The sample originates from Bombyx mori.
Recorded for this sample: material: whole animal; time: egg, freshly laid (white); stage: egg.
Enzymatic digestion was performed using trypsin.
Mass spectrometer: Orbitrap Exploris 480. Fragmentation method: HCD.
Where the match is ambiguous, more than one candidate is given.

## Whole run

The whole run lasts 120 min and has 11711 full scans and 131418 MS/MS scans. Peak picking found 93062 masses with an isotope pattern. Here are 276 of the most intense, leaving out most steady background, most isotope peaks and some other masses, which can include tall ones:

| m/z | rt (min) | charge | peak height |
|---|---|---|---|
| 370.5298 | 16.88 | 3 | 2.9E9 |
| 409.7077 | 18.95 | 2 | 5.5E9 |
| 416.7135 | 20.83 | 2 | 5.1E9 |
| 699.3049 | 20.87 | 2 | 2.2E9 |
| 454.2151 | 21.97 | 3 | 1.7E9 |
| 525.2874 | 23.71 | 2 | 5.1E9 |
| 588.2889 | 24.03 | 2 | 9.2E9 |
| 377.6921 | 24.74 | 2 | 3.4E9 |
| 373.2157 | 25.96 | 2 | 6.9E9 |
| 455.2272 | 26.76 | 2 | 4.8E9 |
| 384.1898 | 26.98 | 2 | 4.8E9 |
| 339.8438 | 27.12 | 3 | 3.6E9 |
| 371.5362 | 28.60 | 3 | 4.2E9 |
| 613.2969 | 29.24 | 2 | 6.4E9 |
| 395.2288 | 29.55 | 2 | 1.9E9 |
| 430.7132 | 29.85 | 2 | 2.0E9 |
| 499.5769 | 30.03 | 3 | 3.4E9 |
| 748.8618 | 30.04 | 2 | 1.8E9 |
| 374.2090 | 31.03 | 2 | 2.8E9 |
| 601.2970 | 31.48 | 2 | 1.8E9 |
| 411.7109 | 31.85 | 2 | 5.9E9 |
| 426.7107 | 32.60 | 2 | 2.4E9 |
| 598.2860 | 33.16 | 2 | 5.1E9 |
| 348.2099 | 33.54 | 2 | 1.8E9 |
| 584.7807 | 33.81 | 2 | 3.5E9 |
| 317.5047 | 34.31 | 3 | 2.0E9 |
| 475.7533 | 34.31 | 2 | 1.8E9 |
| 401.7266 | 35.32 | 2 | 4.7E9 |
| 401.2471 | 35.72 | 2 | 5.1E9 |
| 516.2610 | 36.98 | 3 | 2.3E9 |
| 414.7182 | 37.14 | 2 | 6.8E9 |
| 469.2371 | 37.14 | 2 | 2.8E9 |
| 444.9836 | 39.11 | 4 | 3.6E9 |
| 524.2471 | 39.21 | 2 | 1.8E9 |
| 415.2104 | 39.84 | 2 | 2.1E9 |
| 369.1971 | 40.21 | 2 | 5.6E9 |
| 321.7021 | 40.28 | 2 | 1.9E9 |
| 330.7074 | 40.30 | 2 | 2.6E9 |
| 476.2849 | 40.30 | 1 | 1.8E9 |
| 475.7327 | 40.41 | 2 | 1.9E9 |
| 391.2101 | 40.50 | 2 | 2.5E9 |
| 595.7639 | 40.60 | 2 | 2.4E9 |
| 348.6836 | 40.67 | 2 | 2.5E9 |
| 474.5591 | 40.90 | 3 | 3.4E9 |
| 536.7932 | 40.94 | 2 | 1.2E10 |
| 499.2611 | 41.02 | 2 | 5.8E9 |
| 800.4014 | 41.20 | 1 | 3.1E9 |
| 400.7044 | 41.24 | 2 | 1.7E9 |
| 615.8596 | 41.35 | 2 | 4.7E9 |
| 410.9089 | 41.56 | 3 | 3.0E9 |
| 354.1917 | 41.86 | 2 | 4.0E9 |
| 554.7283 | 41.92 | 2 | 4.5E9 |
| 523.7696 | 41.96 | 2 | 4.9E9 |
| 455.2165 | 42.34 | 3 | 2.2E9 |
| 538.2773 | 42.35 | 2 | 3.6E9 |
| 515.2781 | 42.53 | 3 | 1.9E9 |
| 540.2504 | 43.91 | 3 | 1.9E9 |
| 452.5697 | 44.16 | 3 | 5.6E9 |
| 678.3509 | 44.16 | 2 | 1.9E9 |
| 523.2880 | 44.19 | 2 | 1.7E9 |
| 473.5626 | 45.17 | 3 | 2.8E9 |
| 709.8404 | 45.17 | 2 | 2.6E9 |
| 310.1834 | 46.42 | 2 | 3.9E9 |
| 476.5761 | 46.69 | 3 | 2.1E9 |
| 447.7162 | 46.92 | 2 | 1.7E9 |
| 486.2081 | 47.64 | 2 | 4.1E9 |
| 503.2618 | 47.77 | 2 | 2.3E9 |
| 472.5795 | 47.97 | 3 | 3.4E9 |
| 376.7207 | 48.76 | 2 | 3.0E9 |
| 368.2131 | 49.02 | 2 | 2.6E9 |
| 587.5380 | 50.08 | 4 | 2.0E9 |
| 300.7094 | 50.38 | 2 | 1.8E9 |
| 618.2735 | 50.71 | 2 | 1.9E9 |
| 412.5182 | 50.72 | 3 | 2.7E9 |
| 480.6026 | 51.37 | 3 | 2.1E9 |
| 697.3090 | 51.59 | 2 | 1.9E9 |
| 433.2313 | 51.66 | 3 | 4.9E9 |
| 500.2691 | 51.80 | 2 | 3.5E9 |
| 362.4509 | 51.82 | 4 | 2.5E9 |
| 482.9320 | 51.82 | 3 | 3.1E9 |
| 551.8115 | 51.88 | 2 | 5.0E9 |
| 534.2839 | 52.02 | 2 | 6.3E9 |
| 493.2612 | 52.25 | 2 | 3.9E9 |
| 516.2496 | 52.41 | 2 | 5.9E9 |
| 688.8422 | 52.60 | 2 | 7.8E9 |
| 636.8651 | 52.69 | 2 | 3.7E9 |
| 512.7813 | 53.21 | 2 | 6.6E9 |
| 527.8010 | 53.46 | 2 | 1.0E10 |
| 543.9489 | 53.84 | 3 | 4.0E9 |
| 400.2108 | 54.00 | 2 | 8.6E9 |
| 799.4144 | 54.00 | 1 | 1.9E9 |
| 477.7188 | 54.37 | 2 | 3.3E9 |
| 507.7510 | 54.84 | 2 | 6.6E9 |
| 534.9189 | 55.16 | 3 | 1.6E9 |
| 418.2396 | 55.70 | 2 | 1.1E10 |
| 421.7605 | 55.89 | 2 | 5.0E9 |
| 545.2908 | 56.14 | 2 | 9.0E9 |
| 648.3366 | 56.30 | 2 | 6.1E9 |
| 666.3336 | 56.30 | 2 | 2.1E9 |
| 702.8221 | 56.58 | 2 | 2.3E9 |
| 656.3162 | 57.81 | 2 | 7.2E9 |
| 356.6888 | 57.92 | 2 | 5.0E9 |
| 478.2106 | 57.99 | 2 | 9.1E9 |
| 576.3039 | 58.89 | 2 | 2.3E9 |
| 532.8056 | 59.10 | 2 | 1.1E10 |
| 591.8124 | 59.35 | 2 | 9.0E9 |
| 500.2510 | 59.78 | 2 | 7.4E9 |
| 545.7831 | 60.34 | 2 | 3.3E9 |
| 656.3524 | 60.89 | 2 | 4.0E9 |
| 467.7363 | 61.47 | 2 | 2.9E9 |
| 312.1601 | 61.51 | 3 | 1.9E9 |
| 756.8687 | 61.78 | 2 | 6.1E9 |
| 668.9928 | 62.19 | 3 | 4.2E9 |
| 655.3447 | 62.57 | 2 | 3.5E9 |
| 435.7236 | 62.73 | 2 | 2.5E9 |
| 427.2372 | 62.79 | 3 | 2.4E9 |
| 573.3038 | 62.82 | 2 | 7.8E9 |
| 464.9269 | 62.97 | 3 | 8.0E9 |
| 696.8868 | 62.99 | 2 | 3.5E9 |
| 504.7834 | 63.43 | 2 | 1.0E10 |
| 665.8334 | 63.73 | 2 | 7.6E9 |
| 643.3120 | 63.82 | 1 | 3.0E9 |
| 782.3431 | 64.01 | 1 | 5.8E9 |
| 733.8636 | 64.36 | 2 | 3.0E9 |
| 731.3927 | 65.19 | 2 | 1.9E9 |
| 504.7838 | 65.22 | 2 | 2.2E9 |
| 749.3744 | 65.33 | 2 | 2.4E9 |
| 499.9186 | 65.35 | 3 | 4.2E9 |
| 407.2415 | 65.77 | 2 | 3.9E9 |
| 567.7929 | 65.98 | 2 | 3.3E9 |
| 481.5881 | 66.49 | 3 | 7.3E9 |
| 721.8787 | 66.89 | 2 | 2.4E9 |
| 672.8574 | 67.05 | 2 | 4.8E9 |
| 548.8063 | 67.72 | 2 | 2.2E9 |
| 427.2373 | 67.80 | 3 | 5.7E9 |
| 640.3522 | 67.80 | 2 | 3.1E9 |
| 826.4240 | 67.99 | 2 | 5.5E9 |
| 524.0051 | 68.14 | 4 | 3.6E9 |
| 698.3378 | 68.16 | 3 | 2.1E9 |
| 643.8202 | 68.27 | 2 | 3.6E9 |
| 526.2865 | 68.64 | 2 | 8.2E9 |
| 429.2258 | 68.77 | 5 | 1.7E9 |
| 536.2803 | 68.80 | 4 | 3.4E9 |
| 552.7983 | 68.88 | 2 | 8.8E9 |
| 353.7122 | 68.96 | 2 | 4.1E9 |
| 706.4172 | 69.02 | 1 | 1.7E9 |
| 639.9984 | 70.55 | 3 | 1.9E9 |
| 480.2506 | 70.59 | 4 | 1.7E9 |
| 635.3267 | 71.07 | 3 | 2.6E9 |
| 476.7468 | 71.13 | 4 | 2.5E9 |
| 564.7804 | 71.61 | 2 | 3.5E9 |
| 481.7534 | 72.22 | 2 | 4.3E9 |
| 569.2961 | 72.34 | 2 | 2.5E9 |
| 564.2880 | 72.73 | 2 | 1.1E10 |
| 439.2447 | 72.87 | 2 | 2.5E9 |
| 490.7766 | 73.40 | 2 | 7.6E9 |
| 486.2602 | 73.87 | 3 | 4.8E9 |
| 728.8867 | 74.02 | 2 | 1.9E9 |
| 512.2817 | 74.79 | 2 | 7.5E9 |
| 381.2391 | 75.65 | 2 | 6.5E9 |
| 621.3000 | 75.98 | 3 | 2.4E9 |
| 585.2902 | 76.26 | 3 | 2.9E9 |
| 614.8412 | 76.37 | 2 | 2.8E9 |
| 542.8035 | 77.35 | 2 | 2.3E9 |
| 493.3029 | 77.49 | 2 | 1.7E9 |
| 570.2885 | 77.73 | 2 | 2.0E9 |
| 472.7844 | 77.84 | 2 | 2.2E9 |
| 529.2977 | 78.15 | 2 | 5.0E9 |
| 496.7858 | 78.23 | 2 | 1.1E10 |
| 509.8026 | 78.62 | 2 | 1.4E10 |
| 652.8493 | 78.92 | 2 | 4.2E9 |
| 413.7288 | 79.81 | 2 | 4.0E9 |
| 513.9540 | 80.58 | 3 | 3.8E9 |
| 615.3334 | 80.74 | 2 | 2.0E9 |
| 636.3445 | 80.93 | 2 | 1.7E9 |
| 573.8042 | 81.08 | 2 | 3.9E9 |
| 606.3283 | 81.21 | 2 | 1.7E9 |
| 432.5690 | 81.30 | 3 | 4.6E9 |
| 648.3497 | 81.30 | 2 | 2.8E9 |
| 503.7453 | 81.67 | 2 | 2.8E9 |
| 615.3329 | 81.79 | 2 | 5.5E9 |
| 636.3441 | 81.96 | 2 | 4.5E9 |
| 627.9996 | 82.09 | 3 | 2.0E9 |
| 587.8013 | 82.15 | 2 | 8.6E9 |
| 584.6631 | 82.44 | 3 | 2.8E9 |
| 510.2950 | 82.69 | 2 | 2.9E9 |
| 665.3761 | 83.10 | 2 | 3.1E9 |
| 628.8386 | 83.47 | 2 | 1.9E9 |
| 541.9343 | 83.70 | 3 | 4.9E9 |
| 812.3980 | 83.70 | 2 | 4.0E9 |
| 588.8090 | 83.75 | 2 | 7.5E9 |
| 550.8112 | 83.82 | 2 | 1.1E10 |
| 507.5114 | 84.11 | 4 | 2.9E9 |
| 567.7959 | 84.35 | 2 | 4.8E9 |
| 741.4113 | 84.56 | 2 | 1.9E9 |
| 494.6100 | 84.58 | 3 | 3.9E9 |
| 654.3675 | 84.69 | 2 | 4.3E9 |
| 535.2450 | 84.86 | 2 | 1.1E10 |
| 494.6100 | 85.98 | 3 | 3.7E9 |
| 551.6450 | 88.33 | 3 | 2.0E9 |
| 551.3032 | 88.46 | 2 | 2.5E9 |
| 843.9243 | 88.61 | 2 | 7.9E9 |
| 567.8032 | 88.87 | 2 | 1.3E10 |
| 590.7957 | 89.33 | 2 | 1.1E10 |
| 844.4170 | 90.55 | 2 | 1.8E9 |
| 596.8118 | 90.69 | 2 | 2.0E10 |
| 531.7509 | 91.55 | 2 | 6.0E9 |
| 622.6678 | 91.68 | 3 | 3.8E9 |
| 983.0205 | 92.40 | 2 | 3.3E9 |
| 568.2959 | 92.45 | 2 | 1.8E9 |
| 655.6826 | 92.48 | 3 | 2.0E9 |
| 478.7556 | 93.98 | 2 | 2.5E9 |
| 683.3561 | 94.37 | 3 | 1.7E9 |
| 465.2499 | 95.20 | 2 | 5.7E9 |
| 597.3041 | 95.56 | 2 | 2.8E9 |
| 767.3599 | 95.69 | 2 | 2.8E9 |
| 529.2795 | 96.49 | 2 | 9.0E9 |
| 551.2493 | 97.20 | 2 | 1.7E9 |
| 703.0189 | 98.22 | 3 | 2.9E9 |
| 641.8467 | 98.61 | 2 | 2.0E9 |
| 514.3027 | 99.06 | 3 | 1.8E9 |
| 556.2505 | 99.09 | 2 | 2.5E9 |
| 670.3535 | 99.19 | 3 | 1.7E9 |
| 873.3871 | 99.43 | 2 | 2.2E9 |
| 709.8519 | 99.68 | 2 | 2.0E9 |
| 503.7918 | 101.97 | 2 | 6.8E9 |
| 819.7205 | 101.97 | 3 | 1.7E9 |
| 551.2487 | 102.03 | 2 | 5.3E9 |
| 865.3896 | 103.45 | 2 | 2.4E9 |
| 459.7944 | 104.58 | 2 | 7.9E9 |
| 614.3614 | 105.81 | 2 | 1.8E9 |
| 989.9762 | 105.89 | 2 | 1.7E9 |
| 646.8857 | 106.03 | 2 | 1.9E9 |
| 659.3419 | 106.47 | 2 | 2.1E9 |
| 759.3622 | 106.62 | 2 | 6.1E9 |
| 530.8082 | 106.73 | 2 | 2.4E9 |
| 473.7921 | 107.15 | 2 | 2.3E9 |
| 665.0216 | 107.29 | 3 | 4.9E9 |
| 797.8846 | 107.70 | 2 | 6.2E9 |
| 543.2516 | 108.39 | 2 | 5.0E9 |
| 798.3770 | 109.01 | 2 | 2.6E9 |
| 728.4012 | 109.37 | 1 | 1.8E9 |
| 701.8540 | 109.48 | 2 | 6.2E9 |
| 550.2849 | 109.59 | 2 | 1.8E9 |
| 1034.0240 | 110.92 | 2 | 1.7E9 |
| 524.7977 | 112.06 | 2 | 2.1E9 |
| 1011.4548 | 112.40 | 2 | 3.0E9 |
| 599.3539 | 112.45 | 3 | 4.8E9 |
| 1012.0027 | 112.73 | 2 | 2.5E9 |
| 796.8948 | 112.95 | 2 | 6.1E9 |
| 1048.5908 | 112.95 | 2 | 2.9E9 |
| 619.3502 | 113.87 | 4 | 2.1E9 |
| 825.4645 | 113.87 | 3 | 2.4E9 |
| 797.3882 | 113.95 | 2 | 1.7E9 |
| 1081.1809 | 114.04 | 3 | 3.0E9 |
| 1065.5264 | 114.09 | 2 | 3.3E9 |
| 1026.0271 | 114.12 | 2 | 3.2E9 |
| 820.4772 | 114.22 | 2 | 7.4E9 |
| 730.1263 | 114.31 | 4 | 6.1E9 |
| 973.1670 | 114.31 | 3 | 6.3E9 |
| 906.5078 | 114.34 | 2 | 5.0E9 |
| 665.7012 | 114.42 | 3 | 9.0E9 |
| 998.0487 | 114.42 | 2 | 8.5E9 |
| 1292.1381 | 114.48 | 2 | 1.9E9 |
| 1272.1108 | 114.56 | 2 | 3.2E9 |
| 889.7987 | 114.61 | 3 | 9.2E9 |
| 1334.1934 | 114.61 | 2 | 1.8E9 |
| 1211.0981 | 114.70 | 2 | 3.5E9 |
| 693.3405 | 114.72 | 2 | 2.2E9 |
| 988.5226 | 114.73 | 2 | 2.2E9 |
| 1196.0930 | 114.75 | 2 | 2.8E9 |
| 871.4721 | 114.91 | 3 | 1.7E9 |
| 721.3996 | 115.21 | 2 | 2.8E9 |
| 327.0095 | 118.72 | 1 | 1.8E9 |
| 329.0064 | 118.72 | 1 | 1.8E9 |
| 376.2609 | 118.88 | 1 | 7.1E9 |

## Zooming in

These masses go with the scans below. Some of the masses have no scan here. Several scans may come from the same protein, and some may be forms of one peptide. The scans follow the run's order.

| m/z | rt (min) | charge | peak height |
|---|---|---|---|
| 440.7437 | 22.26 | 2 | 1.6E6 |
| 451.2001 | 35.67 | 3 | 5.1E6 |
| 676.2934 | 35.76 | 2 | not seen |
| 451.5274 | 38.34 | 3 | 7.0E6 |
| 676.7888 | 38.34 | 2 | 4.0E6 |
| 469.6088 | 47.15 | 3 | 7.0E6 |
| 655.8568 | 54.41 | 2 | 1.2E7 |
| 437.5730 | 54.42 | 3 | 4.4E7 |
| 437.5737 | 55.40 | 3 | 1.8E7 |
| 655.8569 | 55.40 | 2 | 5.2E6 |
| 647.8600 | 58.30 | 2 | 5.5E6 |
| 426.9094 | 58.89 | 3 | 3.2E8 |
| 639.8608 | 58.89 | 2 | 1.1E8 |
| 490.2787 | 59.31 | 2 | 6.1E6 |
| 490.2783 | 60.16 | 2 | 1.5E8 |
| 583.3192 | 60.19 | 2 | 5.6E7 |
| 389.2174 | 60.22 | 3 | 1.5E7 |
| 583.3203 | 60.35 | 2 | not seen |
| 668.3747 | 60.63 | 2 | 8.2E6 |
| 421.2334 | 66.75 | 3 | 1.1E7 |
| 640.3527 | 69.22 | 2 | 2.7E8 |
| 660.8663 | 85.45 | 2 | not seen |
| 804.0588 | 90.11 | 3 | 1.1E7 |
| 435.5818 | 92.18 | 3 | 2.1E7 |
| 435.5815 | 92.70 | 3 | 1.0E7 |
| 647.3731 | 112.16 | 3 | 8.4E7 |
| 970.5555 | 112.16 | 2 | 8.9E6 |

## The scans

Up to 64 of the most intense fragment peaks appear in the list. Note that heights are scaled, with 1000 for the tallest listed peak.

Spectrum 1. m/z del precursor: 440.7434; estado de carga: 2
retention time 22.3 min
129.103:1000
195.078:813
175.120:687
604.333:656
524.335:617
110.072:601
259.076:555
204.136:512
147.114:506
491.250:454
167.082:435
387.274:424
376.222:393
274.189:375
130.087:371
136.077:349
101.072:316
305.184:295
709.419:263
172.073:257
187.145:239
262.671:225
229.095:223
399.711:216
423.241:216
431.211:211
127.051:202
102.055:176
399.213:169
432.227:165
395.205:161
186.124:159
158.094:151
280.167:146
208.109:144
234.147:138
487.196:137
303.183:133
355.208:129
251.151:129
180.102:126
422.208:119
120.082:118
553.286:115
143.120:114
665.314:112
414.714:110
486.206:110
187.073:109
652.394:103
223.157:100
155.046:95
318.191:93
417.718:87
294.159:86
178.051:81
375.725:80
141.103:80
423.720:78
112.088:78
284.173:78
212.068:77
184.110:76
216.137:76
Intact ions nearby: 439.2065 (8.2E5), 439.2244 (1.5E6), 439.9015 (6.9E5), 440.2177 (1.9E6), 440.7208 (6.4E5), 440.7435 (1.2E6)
ID: GNGQHIVR
Match confidence: very high
Fragment ions:
  101.072 imm. Q
  110.072 imm. H
  112.088 imm. R-NH3
  155.046 b(2)-NH3
  158.094 y(1)-NH3
  172.073 b(2)
  175.120 y(1)
  212.068 b(3)-NH3
  229.095 b(3)
  262.671 y(4)++
  274.189 y(2)
  318.191 y(5)-NH3++
  355.208 y(6)++
  387.274 y(3)
  432.227 precursor-NH3++
  524.335 y(4)
  652.394 y(5)
  709.419 y(6)

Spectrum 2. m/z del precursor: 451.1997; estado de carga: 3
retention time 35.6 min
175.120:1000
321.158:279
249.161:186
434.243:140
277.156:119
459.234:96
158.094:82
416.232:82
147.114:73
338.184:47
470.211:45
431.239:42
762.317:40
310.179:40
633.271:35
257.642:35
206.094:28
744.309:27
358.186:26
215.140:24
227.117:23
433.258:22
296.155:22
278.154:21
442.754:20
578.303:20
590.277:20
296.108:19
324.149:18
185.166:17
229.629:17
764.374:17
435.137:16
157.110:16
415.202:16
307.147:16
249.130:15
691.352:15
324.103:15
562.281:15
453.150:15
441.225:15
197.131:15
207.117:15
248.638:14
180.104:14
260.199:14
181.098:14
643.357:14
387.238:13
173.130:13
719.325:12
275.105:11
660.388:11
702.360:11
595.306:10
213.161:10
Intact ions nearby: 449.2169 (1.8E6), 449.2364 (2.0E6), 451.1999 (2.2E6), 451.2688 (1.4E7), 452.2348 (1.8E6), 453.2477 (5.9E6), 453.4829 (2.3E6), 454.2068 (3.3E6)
ID: SRNTMEYC(cam)YK
Match confidence: high
Fragment ions:
  147.114 y(1)
  227.117 b(2)-NH3
  310.179 y(2)
  358.186 b(3)
  431.239 a(4)
  441.225 b(4)-H2O
  459.234 b(4)
  470.211 y(3)
  562.281 a(5)
  590.277 b(5)
  633.271 y(4)
  719.325 b(6)
  744.309 y(5)-H2O
  762.317 y(5)

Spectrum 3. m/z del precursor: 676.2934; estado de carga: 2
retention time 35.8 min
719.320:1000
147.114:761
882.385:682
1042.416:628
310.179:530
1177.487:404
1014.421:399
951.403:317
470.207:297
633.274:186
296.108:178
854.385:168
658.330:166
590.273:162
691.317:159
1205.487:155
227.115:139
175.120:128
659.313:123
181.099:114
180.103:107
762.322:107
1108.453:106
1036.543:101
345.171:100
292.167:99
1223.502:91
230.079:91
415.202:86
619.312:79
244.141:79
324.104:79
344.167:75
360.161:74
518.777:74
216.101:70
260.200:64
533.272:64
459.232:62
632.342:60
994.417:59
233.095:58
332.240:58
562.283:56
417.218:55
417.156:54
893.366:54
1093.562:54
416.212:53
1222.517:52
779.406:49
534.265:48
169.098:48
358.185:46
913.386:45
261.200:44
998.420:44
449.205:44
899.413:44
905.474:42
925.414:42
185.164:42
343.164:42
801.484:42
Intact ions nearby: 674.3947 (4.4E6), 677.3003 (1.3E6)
Same neutral mass as scan 2, in a different charge state and at about the same time. Recurring here: that scan's b(4), b(5), b(6), y(1), y(2), y(3), y(4) and y(5).
ID: SRNTMEYC(cam)YK
Match confidence: very high
Fragment ions:
  147.114 y(1)
  216.101 NT internal
  227.115 b(2)-NH3
  233.095 TM internal
  244.141 b(2)
  292.167 y(2)-H2O
  296.108 YC(cam)-CO internal
  310.179 y(2)
  324.104 YC(cam) internal
  358.185 b(3)
  360.161 b(6)++
  459.232 b(4)
  470.207 y(3)
  562.283 a(5)
  590.273 b(5)
  633.274 y(4)
  719.320 b(6)
  762.322 y(5)
  854.385 a(7)
  882.385 b(7)
  893.366 y(6)
  994.417 y(7)
  1014.421 a(8)
  1042.416 b(8)
  1108.453 y(8)
  1177.487 a(9)
  1205.487 b(9)

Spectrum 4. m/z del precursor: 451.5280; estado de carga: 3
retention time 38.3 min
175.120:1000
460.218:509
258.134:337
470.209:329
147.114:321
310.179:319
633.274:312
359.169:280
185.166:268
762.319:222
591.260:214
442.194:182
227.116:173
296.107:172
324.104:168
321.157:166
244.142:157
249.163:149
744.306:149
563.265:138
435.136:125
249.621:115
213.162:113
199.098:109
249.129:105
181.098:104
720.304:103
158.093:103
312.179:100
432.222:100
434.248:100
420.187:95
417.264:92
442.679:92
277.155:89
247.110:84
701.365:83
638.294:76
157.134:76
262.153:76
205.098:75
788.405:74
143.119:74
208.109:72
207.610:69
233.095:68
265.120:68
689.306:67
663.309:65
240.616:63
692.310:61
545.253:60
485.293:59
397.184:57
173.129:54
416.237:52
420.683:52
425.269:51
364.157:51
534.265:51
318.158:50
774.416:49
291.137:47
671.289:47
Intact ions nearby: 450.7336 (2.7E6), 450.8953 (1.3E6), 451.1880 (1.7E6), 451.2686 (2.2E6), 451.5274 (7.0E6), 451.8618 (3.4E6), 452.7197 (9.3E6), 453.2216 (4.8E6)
Relative to scan 2, the neutral mass is about 0.98 Da heavier. Recurring here: that scan's y(1), y(2), y(3), y(4) and y(5). Moved by the same mass: scan 2's b(3) to 359.169, b(4) to 460.218, b(5) to 591.260, b(6) to 720.304.
ID: SRN(deam)TMEYC(cam)YK
Match confidence: very high
Fragment ions:
  147.114 y(1)
  227.116 b(2)-NH3
  244.142 b(2)
  310.179 y(2)
  359.169 b(3)
  432.222 a(4)
  460.218 b(4)
  470.209 y(3)
  563.265 a(5)
  591.260 b(5)
  633.274 y(4)
  692.310 a(6)
  720.304 b(6)
  744.306 y(5)-H2O
  762.319 y(5)

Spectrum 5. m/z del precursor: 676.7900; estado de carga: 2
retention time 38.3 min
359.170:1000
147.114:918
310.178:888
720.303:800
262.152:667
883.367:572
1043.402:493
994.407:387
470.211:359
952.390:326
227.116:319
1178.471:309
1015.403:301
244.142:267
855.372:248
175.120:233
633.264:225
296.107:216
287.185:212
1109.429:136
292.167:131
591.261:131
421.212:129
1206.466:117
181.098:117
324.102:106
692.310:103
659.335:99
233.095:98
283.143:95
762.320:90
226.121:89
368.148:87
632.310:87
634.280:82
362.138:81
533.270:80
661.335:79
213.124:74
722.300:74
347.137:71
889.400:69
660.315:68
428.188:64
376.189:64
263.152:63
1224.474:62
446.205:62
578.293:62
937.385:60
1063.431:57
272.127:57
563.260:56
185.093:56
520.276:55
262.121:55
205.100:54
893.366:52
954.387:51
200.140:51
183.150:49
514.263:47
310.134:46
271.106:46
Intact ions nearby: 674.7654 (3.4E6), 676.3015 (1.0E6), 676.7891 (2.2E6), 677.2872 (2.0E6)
The same neutral mass as scan 4, in a different charge state and at about the same time. Recurring here: that scan's b(2), b(3), b(5), b(6), y(1), y(2), y(3) and y(5).
ID: SRN(deam)TMEYC(cam)YK
Match confidence: very high
Fragment ions:
  147.114 y(1)
  205.100 TM-CO internal
  227.116 b(2)-NH3
  233.095 TM internal
  244.142 b(2)
  292.167 y(2)-H2O
  296.107 YC(cam)-CO internal
  310.178 y(2)
  324.102 YC(cam) internal
  359.170 b(3)
  362.138 TME internal
  470.211 y(3)
  563.260 a(5)
  591.261 b(5)
  692.310 a(6)
  720.303 b(6)
  762.320 y(5)
  855.372 a(7)
  883.367 b(7)
  893.366 y(6)
  994.407 y(7)
  1015.403 a(8)
  1043.402 b(8)
  1109.429 y(8)
  1178.471 a(9)
  1206.466 b(9)

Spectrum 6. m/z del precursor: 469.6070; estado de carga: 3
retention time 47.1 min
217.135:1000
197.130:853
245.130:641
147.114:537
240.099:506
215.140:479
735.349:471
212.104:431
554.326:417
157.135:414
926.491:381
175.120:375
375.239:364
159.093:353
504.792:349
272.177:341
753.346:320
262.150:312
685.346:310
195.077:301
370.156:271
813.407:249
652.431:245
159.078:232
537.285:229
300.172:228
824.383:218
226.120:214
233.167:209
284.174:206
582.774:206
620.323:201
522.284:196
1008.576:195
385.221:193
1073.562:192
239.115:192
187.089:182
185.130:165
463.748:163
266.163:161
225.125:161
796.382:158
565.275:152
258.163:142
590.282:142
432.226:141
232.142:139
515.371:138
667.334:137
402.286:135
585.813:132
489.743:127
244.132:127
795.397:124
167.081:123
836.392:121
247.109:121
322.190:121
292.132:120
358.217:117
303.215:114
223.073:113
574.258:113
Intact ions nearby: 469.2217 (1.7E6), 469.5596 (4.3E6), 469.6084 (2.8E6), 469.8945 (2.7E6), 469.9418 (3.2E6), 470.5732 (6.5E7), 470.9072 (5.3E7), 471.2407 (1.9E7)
ID: LWVGNGQHIVRK
Match confidence: very high
Fragment ions:
  147.114 y(1)
  159.093 imm. W
  272.177 a(2)
  300.172 b(2)
  303.215 y(2)
  402.286 y(3)
  504.792 y(9)++
  515.371 y(4)
  554.326 y(10)++
  652.431 y(5)
  1008.576 y(9)

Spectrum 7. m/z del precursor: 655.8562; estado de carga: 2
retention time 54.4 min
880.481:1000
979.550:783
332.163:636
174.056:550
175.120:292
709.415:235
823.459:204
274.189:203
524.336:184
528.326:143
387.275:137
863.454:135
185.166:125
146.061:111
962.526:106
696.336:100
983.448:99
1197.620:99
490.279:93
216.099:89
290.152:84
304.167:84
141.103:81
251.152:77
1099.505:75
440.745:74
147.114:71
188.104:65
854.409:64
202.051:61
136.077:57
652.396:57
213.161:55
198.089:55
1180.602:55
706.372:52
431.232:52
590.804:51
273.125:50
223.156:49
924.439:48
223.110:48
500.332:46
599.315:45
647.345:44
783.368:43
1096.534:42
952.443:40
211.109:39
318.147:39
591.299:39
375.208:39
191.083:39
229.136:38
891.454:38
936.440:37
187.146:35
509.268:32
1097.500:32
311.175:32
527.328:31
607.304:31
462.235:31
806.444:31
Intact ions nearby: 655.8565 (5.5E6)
Relative to scan 1, the neutral mass is about 430.23 Da heavier. Shared peaks include that scan's y(1), y(2), y(3), y(4), y(5) and y(6).
ID: LW(diox)VGNGQHIVR
Match confidence: high
Fragment ions:
  175.120 y(1)
  185.166 IV-CO internal
  213.161 IV internal
  223.156 HI-CO internal
  251.152 HI internal
  274.189 y(2)
  290.152 W(diox)V-CO internal
  304.167 a(2)
  318.147 W(diox)V internal
  332.163 b(2)
  387.275 y(3)
  431.232 b(3)
  440.745 y(8)++
  490.279 y(9)++
  524.336 y(4)
  590.804 y(10)-NH3++
  599.315 y(10)++
  647.345 precursor-NH3++
  652.396 y(5)
  709.415 y(6)
  823.459 y(7)
  863.454 y(8)-NH3
  880.481 y(8)
  924.439 b(8)
  962.526 y(9)-NH3
  979.550 y(9)
  1180.602 y(10)-NH3
  1197.620 y(10)

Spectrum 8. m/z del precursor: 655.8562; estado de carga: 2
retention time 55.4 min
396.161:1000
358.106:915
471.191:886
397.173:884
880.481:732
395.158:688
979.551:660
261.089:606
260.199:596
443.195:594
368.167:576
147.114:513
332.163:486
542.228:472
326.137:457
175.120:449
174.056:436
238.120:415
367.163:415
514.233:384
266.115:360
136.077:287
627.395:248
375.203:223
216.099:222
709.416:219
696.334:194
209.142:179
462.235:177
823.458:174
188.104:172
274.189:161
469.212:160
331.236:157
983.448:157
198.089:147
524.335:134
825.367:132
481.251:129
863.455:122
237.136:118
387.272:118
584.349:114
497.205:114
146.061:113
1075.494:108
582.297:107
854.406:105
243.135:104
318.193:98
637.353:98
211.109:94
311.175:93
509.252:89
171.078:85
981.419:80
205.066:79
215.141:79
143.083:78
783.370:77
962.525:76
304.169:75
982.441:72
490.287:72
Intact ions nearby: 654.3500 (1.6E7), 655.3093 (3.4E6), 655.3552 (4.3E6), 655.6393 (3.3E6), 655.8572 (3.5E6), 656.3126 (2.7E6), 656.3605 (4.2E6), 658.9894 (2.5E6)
Same precursor as scan 7. Recurring here: that scan's y(1), y(2), y(3), y(4), y(6), y(7), y(8) and y(9).
ID: LW(diox)VGNGQHIVR
Match confidence: high
Fragment ions:
  175.120 y(1)
  274.189 y(2)
  304.169 a(2)
  332.163 b(2)
  387.272 y(3)
  524.335 y(4)
  709.416 y(6)
  823.458 y(7)
  863.455 y(8)-NH3
  880.481 y(8)
  962.525 y(9)-NH3
  979.551 y(9)

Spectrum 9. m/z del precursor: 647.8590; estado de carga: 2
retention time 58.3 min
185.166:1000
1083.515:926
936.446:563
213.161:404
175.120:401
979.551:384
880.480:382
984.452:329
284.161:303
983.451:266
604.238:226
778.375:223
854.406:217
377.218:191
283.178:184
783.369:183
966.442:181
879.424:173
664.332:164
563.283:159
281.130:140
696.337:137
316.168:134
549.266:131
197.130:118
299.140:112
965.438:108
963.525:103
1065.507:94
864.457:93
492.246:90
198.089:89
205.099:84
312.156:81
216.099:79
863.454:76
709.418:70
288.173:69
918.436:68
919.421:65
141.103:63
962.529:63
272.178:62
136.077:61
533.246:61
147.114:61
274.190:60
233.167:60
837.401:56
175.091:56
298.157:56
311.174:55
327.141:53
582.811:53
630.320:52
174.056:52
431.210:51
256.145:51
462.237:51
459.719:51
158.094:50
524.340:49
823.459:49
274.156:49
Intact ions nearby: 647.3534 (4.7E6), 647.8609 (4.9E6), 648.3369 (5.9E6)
Compared with scan 7, this peptide measures about 15.99 Da lighter. The peaks in common include scan 7's y(1), y(2), y(6), y(7), y(8) and y(9). Moved by the same mass: scan 7's b(2) to 316.168.
ID: LW(ox)VGNGQHIVR
Match confidence: moderate
Fragment ions:
  158.094 y(1)-NH3
  175.120 y(1)
  274.190 y(2)
  288.173 a(2)
  298.157 b(2)-H2O
  316.168 b(2)
  709.418 y(6)
  823.459 y(7)
  863.454 y(8)-NH3
  880.480 y(8)
  962.529 y(9)-NH3
  979.551 y(9)

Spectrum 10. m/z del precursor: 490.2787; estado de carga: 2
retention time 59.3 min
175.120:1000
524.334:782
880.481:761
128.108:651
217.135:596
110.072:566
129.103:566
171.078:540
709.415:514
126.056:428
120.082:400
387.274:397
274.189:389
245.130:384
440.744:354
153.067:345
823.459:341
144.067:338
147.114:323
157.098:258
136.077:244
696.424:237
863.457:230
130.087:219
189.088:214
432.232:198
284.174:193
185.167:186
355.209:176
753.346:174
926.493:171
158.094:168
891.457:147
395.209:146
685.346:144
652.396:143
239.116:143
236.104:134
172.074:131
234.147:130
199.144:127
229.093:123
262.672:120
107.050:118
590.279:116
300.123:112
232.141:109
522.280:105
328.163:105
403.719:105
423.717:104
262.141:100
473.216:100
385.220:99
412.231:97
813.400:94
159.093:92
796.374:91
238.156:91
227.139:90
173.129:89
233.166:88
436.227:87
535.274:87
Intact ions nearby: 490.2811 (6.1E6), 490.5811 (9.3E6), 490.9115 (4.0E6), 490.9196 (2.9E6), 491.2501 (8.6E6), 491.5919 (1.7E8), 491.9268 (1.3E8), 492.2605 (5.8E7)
Compared with scan 1, the neutral mass is about 99.07 Da heavier. The peaks in common include that scan's y(1), y(2), y(3), y(4), y(4)++, y(5), y(6) and y(6)++. Moved by the same mass: that scan's b(3) to 328.163 (b(4) here).
ID: VGNGQHIVR
Match confidence: very high
Fragment ions:
  110.072 imm. H
  129.103 a(2)
  157.098 b(2)
  158.094 y(1)-NH3
  172.074 GN internal
  175.120 y(1)
  229.093 GNG internal
  262.672 y(4)++
  274.189 y(2)
  328.163 b(4)
  355.209 y(6)++
  387.274 y(3)
  403.719 y(7)-NH3++
  412.231 y(7)++
  432.232 y(8)-NH3++
  440.744 y(8)++
  524.334 y(4)
  652.396 y(5)
  709.415 y(6)
  823.459 y(7)
  863.457 y(8)-NH3
  880.481 y(8)

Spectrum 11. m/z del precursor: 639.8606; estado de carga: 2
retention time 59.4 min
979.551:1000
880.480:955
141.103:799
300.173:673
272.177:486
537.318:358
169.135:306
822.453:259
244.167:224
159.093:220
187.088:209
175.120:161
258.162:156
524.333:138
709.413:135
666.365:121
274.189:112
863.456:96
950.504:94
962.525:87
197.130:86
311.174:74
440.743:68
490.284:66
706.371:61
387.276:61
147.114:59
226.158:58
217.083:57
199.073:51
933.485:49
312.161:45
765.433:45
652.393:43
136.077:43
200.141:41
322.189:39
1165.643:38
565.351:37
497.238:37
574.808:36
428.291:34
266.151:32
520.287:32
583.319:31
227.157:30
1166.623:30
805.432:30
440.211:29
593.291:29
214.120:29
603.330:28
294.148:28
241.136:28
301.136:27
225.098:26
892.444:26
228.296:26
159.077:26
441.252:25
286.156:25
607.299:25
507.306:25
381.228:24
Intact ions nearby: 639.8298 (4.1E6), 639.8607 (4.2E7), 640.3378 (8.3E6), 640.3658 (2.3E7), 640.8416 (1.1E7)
Compared with scan 7, this peptide measures about 31.99 Da lighter. Shared peaks include that scan's y(3), y(4), y(5), y(6), y(8), y(8)++, y(9) and y(9)++. Shifted by that mass, divided by the ion's charge: scan 7's b(2) to 300.173, b(8) to 892.444, y(10)++ to 583.319.
ID: LWVGNGQHIVR
Match confidence: very high
Fragment ions:
  159.093 imm. W
  175.120 y(1)
  258.162 WV-CO internal
  272.177 a(2)
  274.189 y(2)
  286.156 WV internal
  300.173 b(2)
  381.228 b(3)-H2O
  387.276 y(3)
  440.743 y(8)++
  490.284 y(9)++
  507.306 y(4)-NH3
  524.333 y(4)
  574.808 y(10)-NH3++
  583.319 y(10)++
  652.393 y(5)
  709.413 y(6)
  863.456 y(8)-NH3
  880.480 y(8)
  892.444 b(8)
  962.525 y(9)-NH3
  979.551 y(9)

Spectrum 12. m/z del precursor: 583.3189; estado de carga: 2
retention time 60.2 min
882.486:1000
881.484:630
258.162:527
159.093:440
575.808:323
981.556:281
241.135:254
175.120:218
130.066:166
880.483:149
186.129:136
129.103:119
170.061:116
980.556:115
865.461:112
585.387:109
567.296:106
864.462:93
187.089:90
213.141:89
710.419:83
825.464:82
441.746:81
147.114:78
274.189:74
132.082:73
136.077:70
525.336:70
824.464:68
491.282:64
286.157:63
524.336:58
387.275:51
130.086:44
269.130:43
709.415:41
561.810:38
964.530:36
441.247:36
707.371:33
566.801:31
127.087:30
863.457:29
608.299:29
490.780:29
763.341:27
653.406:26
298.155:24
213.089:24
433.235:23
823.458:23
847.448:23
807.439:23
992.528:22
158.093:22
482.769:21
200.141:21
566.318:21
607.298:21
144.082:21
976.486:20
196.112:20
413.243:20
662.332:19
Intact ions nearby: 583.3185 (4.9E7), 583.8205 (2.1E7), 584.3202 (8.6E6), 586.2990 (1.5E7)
Against scan 11, this peptide measures about 113.08 Da lighter. Recurring here: scan 11's y(1), y(2), y(3), y(4), y(6) and y(8).
ID: WVGNGQHIVR
Match confidence: very high
Fragment ions:
  158.093 y(1)-NH3
  159.093 imm. W
  175.120 y(1)
  258.162 a(2)
  274.189 y(2)
  286.157 b(2)
  387.275 y(3)
  524.336 y(4)
  709.415 y(6)
  823.458 y(7)
  863.457 y(8)-NH3
  880.483 y(8)

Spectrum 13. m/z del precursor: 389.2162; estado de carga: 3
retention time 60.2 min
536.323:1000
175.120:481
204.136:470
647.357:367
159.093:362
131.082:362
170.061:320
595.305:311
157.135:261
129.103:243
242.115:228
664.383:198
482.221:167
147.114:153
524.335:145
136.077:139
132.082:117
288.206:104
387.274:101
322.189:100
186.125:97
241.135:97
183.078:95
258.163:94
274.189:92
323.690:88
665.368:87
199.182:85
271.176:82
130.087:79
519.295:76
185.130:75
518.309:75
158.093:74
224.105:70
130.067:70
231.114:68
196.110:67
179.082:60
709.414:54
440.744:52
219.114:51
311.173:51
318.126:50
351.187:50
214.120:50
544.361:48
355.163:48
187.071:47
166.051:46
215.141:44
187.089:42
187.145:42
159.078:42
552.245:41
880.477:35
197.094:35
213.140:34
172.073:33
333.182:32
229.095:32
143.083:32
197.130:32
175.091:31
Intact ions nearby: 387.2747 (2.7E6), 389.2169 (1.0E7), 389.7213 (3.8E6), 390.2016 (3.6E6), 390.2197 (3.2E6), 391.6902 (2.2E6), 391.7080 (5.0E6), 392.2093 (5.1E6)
Same neutral mass as scan 12, at another charge and at about the same time. The peaks in common include scan 12's y(1), y(2), y(3), y(4), y(6) and y(8).
ID: WVGNGQHIVR
Match confidence: very high
Fragment ions:
  158.093 y(1)-NH3
  159.093 imm. W
  175.120 y(1)
  258.163 a(2)
  274.189 y(2)
  387.274 y(3)
  440.744 y(8)++
  524.335 y(4)
  709.414 y(6)
  880.477 y(8)

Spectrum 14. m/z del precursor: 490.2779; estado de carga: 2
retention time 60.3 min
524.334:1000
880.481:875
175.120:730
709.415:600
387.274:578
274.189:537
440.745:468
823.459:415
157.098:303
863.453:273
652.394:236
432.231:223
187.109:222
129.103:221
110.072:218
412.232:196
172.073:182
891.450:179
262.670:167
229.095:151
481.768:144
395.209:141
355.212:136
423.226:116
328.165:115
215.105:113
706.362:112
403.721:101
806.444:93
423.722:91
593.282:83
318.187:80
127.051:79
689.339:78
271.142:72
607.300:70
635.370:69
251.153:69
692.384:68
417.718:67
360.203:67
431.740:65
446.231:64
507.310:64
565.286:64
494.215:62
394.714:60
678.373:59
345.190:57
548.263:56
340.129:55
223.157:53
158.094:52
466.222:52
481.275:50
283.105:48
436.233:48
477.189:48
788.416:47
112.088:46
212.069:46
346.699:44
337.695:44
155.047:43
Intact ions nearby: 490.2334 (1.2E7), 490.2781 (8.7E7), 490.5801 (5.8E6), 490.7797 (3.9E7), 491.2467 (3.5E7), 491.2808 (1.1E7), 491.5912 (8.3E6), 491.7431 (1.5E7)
The same precursor as scan 10. Recurring here: that scan's y(4)++, y(5), y(6), y(6)++, y(7), y(7)++, y(8) and y(8)++.
ID: VGNGQHIVR
Match confidence: very high
Fragment ions:
  110.072 imm. H
  112.088 imm. R-NH3
  129.103 a(2)
  157.098 b(2)
  158.094 y(1)-NH3
  172.073 GN internal
  175.120 y(1)
  223.157 HI-CO internal
  229.095 GNG internal
  251.153 HI internal
  262.670 y(4)++
  271.142 b(3)
  274.189 y(2)
  318.187 y(5)-NH3++
  328.165 b(4)
  346.699 y(6)-NH3++
  355.212 y(6)++
  387.274 y(3)
  403.721 y(7)-NH3++
  412.232 y(7)++
  432.231 y(8)-NH3++
  436.233 GQHI internal
  440.745 y(8)++
  481.275 precursor-H2O++
  481.768 precursor-NH3++
  507.310 y(4)-NH3
  524.334 y(4)
  565.286 a(6)
  593.282 b(6)
  635.370 y(5)-NH3
  652.394 y(5)
  678.373 a(7)
  689.339 b(7)-NH3
  692.384 y(6)-NH3
  706.362 b(7)
  709.415 y(6)
  788.416 b(8)-NH3
  823.459 y(7)
  863.453 y(8)-NH3
  880.481 y(8)

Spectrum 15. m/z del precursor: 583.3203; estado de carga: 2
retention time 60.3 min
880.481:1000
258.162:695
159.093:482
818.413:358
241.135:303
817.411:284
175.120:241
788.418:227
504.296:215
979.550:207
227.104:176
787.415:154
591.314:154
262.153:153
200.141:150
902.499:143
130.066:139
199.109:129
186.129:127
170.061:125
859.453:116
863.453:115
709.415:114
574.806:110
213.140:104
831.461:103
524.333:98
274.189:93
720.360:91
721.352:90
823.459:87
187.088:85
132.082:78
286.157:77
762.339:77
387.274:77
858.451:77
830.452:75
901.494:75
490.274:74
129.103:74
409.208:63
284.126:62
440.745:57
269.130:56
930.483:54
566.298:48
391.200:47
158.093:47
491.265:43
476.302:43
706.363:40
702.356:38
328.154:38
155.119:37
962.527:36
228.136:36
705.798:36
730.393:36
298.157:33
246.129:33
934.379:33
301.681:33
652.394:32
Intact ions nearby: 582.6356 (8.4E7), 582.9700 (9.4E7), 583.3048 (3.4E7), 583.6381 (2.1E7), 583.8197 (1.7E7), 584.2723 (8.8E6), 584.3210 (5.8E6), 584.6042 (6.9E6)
The same neutral mass as scan 13, in a different charge state and at about the same time. The peaks in common include that scan's y(1), y(2), y(3), y(4), y(6), y(8) and y(8)++.
ID: WVGNGQHIVR
Match confidence: very high
Fragment ions:
  158.093 y(1)-NH3
  159.093 imm. W
  175.120 y(1)
  258.162 a(2)
  274.189 y(2)
  286.157 b(2)
  387.274 y(3)
  440.745 y(8)++
  490.274 y(9)++
  524.333 y(4)
  574.806 precursor-NH3++
  652.394 y(5)
  709.415 y(6)
  762.339 b(7)-NH3
  823.459 y(7)
  863.453 y(8)-NH3
  880.481 y(8)
  962.527 y(9)-NH3
  979.550 y(9)

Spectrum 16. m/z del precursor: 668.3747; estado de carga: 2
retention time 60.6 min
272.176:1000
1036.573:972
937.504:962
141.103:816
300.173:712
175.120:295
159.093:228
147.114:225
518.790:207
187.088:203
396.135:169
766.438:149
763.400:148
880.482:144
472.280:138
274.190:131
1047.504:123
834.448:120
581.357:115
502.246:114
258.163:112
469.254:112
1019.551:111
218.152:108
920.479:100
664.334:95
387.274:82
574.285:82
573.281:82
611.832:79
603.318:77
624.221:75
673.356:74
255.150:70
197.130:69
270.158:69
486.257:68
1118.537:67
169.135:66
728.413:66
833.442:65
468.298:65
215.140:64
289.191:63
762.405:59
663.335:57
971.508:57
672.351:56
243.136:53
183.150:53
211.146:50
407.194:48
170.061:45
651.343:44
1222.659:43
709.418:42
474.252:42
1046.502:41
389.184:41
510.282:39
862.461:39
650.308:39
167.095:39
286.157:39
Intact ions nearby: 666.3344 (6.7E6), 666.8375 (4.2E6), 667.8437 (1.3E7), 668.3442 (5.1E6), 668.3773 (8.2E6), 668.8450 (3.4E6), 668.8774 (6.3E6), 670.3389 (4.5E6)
Compared with scan 11, the neutral mass is about 57.03 Da heavier. Shared peaks include scan 11's b(2), y(1), y(2) and y(3). Moved by the same mass, divided by the ion's charge: that scan's y(4) to 581.357, y(5) to 709.418, y(6) to 766.438, y(8) to 937.504, y(8)++ to 469.254.
ID: LWVGNGQH(cam)IVR
Match confidence: high
Fragment ions:
  159.093 imm. W
  175.120 y(1)
  258.163 WV-CO internal
  272.176 a(2)
  274.190 y(2)
  286.157 WV internal
  300.173 b(2)
  387.274 y(3)
  469.254 y(8)++
  510.282 y(9)-NH3++
  518.790 y(9)++
  581.357 y(4)
  603.318 y(10)-NH3++
  611.832 y(10)++
  709.418 y(5)
  766.438 y(6)
  880.482 y(7)
  920.479 y(8)-NH3
  937.504 y(8)
  1019.551 y(9)-NH3
  1036.573 y(9)
  1222.659 y(10)

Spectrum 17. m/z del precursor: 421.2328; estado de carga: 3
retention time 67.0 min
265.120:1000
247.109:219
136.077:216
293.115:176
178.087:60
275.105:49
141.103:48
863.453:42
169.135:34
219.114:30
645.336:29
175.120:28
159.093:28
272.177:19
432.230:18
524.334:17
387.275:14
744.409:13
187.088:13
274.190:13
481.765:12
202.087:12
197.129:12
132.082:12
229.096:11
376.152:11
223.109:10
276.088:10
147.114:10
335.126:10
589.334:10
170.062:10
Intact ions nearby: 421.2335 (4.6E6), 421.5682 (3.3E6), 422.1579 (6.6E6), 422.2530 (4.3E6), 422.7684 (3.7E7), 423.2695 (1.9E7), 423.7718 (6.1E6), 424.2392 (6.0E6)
ID: LWVGN(-nh3)GQHIVR
Match confidence: very low
Other possibilities: LWVGNGQ(-nh3)HIVR, very low
Fragment ions (first sequence):
  159.093 imm. W
  175.120 y(1)
  272.177 a(2)
  274.190 y(2)
  387.275 y(3)
  432.230 y(8)++
  481.765 y(9)++
  524.334 y(4)
  863.453 y(8)

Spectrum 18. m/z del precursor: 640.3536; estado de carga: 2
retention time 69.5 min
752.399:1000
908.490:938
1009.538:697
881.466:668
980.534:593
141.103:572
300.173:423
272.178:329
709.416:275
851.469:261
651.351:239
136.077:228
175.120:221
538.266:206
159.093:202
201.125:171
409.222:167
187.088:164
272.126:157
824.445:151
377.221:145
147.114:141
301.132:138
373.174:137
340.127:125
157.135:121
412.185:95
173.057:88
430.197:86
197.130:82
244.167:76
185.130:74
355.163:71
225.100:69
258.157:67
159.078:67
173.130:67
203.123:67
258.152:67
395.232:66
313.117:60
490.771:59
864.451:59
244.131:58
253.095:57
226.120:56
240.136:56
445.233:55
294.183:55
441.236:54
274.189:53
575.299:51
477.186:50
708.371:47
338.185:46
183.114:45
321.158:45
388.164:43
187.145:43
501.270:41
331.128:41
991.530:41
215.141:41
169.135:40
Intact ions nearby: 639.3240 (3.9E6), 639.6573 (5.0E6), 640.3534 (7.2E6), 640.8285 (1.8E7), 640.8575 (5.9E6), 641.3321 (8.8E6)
ID: LWVGNGEHIVR
Match confidence: low
Other possibilities: LWVGN(deam)GQHIVR, very low
Fragment ions (first sequence):
  159.093 imm. W
  175.120 y(1)
  272.178 a(2)
  274.189 y(2)
  300.173 b(2)
  441.236 y(8)++
  490.771 y(9)++
  575.299 y(10)-NH3++
  824.445 y(7)
  881.466 y(8)
  980.534 y(9)

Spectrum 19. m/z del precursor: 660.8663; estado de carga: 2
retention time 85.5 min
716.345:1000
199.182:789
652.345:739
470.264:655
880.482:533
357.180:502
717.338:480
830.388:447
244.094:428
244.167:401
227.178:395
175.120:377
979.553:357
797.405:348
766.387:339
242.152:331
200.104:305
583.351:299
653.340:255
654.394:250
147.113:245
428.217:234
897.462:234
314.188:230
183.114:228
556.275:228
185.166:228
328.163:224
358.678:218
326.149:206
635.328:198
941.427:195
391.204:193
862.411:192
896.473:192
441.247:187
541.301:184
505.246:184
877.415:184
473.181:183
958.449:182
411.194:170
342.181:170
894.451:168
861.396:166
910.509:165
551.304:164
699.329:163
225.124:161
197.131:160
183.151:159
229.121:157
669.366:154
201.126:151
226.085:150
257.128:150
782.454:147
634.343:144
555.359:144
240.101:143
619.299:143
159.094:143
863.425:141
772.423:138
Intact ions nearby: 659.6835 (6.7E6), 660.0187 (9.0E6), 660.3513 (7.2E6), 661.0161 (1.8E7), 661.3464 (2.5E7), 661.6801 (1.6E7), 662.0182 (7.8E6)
ID: no confident match

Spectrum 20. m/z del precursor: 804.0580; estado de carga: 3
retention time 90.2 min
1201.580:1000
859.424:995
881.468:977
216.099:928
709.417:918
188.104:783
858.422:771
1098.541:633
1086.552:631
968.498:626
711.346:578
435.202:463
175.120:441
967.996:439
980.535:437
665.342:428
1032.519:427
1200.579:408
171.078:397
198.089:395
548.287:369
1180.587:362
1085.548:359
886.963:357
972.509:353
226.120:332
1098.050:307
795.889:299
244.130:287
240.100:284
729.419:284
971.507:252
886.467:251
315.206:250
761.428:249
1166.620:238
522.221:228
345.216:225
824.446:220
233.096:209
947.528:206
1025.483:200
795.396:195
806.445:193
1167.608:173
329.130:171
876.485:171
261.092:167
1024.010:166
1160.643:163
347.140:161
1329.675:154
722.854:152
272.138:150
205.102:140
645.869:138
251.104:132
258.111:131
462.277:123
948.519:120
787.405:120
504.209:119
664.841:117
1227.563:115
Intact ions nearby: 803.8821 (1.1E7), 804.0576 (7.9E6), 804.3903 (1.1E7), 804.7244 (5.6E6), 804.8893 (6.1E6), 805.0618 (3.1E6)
ID: NTMEYC(cam)YK(ac)LWVGNGQHIVR
Match confidence: very low
Fragment ions:
  175.120 y(1)
  188.104 a(2)
  198.089 b(2)-H2O
  216.099 b(2)
  329.130 b(3)-H2O
  347.140 b(3)
  709.417 y(6)
  806.445 y(13)++
  886.467 y(14)++
  886.963 y(14)++ M+1
  967.996 y(15)++
  968.498 y(15)++ M+1
  1024.010 y(16)-NH3++
  1032.519 y(16)++
  1098.050 y(17)++

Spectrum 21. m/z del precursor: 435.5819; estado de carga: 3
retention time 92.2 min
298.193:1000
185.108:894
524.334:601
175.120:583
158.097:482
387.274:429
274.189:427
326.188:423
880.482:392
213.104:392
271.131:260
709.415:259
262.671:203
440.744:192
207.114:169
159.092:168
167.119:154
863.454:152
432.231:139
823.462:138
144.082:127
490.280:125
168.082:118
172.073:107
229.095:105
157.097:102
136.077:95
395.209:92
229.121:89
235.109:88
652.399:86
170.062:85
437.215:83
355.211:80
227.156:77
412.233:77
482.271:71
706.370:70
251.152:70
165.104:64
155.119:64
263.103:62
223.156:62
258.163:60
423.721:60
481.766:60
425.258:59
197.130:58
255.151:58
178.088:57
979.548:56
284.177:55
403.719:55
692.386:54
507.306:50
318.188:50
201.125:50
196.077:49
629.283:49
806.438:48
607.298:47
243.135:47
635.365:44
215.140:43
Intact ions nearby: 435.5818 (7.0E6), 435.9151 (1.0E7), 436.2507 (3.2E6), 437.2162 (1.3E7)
Against scan 11, this peptide measures about 26.02 Da heavier. Recurring here: scan 11's y(3), y(4), y(5), y(6), y(8), y(8)++, y(9) and y(9)++. Shifted by that mass: that scan's b(2) to 326.188.
ID: (+26)-LWVGNGQHIVR
Match confidence: high
Fragment ions:
  157.097 VG internal
  159.092 imm. W
  172.073 GN internal
  175.120 y(1)
  223.156 HI-CO internal
  229.095 GNG internal
  251.152 HI internal
  262.671 y(4)++
  274.189 y(2)
  298.193 a(2)
  318.188 y(5)-NH3++
  326.188 b(2)
  355.211 y(6)++
  387.274 y(3)
  403.719 y(7)-NH3++
  412.233 y(7)++
  425.258 b(3)
  432.231 y(8)-NH3++
  440.744 y(8)++
  481.766 y(9)-NH3++
  482.271 y(9)-NH3++ M+1
  490.280 y(9)++
  507.306 y(4)-NH3
  524.334 y(4)
  635.365 y(5)-NH3
  652.399 y(5)
  692.386 y(6)-NH3
  709.415 y(6)
  806.438 y(7)-NH3
  823.462 y(7)
  863.454 y(8)-NH3
  880.482 y(8)
  979.548 y(9)

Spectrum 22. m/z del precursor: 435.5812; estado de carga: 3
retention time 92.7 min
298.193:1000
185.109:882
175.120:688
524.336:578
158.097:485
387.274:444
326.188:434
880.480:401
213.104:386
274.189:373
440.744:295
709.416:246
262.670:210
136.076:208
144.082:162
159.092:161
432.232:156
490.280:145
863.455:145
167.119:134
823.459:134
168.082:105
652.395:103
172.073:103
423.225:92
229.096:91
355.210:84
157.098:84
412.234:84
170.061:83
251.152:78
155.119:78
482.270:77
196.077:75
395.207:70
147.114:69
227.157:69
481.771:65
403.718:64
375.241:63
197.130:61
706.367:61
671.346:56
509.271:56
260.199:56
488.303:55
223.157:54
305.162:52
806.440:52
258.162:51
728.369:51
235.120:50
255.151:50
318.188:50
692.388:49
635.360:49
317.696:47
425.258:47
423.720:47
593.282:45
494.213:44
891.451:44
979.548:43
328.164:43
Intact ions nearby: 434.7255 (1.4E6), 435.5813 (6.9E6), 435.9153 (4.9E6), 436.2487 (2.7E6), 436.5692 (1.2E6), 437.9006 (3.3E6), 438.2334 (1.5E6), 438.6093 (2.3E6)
Same precursor as scan 21. The peaks in common include scan 21's y(6), y(6)++, y(7), y(7)++, y(8), y(8)++, y(9) and y(9)++.
ID: (+26)-LWVGNGQHIVR
Match confidence: high
Fragment ions:
  157.098 VG internal
  159.092 imm. W
  172.073 GN internal
  175.120 y(1)
  223.157 HI-CO internal
  229.096 GNG internal
  251.152 HI internal
  262.670 y(4)++
  274.189 y(2)
  298.193 a(2)
  318.188 y(5)-NH3++
  326.188 b(2)
  328.164 VGNG internal
  355.210 y(6)++
  387.274 y(3)
  403.718 y(7)-NH3++
  412.234 y(7)++
  425.258 b(3)
  432.232 y(8)-NH3++
  440.744 y(8)++
  490.280 y(9)++
  524.336 y(4)
  635.360 y(5)-NH3
  652.395 y(5)
  692.388 y(6)-NH3
  709.416 y(6)
  806.440 y(7)-NH3
  823.459 y(7)
  863.455 y(8)-NH3
  880.480 y(8)
  979.548 y(9)

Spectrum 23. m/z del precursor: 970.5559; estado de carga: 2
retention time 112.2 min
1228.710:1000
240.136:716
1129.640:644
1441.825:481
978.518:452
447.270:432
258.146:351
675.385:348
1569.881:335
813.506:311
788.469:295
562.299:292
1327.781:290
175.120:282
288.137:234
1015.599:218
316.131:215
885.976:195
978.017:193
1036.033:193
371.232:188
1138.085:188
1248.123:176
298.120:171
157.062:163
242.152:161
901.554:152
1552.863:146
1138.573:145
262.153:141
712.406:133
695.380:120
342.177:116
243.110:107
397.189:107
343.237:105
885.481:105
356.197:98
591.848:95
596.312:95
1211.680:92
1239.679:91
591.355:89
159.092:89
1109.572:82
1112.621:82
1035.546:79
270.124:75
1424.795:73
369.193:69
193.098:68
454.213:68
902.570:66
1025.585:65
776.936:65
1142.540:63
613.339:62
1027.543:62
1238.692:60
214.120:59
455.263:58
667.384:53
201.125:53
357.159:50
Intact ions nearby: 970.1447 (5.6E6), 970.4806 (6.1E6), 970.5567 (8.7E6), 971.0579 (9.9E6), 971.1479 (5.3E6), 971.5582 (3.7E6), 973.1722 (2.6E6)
ID: GSIIQNVVNNLIIDK(cam)SR
Match confidence: high
Fragment ions:
  175.120 y(1)
  201.125 SI internal
  214.120 NV internal
  240.136 b(3)-H2O
  242.152 IQ internal
  243.110 QN internal
  258.146 b(3)
  262.153 y(2)
  342.177 QNV internal
  343.237 a(4)
  356.197 IQN internal
  371.232 b(4)
  447.270 y(3)
  455.263 IQNV internal
  562.299 y(4)
  596.312 b(6)-NH3
  613.339 b(6)
  675.385 y(5)
  695.380 b(7)-NH3
  712.406 b(7)
  776.936 y(13)-NH3++
  788.469 y(6)
  901.554 y(7)
  1015.599 y(8)
  1112.621 y(9)-NH3
  1129.640 y(9)
  1211.680 y(10)-NH3
  1228.710 y(10)
  1327.781 y(11)
  1424.795 y(12)-NH3
  1441.825 y(12)
  1552.863 y(13)-NH3
  1569.881 y(13)

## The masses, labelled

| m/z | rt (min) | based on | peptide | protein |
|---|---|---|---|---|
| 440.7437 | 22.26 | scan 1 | GNGQHIVR | LP4 (or a close relative) |
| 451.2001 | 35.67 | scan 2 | SRNTMEYC(cam)YK | LP4 (or a close relative) |
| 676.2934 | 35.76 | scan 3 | SRNTMEYC(cam)YK | LP4 (or a close relative) |
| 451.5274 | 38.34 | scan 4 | SRN(deam)TMEYC(cam)YK | LP4 (or a close relative) |
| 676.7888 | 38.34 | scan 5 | SRN(deam)TMEYC(cam)YK | LP4 (or a close relative) |
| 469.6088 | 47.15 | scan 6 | LWVGNGQHIVRK | LP4 (or a close relative) |
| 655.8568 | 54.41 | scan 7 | LW(diox)VGNGQHIVR | LP4 (or a close relative) |
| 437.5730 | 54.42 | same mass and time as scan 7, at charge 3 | LW(diox)VGNGQHIVR | LP4 (or a close relative) |
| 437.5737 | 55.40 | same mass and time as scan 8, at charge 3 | LW(diox)VGNGQHIVR | LP4 (or a close relative) |
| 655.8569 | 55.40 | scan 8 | LW(diox)VGNGQHIVR | LP4 (or a close relative) |
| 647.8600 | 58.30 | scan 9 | LW(ox)VGNGQHIVR (uncertain) | LP4 (or a close relative), if the peptide is right |
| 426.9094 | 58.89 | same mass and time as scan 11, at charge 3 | LWVGNGQHIVR | LP4 (or a close relative) |
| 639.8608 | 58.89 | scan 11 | LWVGNGQHIVR | LP4 (or a close relative) |
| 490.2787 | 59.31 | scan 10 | VGNGQHIVR | LP4 (or a close relative) |
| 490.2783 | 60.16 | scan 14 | VGNGQHIVR | LP4 (or a close relative) |
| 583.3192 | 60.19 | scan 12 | WVGNGQHIVR | LP4 (or a close relative) |
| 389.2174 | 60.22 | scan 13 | WVGNGQHIVR | LP4 (or a close relative) |
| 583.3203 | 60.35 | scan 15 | WVGNGQHIVR | LP4 (or a close relative) |
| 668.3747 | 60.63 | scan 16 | LWVGNGQH(cam)IVR | LP4 (or a close relative) |
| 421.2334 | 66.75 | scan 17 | LWVGN(-nh3)GQHIVR (only a guess) | LP4 (or a close relative), if the peptide is right |
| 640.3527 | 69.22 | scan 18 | LWVGNGEHIVR (only a guess) | Uncharacterized protein (A0A8R1WFA7), if the peptide is right |
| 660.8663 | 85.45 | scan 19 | not assigned | - |
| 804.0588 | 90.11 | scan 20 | NTMEYC(cam)YK(ac)LWVGNGQHIVR (only a guess) | LP4 (or a close relative), if the peptide is right |
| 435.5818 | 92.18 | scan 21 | (+26)-LWVGNGQHIVR | LP4 (or a close relative) |
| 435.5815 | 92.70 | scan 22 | (+26)-LWVGNGQHIVR | LP4 (or a close relative) |
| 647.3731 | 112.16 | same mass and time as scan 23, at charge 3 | GSIIQNVVNNLIIDK(cam)SR | LP4 |
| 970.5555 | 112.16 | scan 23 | GSIIQNVVNNLIIDK(cam)SR | LP4 |

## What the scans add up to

- Scans 1, 2, 3, 4, 5, 6, 7, 8, 10, 11, 12, 13, 14, 15, 16, 21, 22 and 23: 7 peptides of Low molecular mass lipoprotein 4 (LP4, Q00801). These scans cover residues 62-98 of its 263 residues. 6 of the peptides could also come from a close relative. Scans 9, 17 and 20 may belong here too.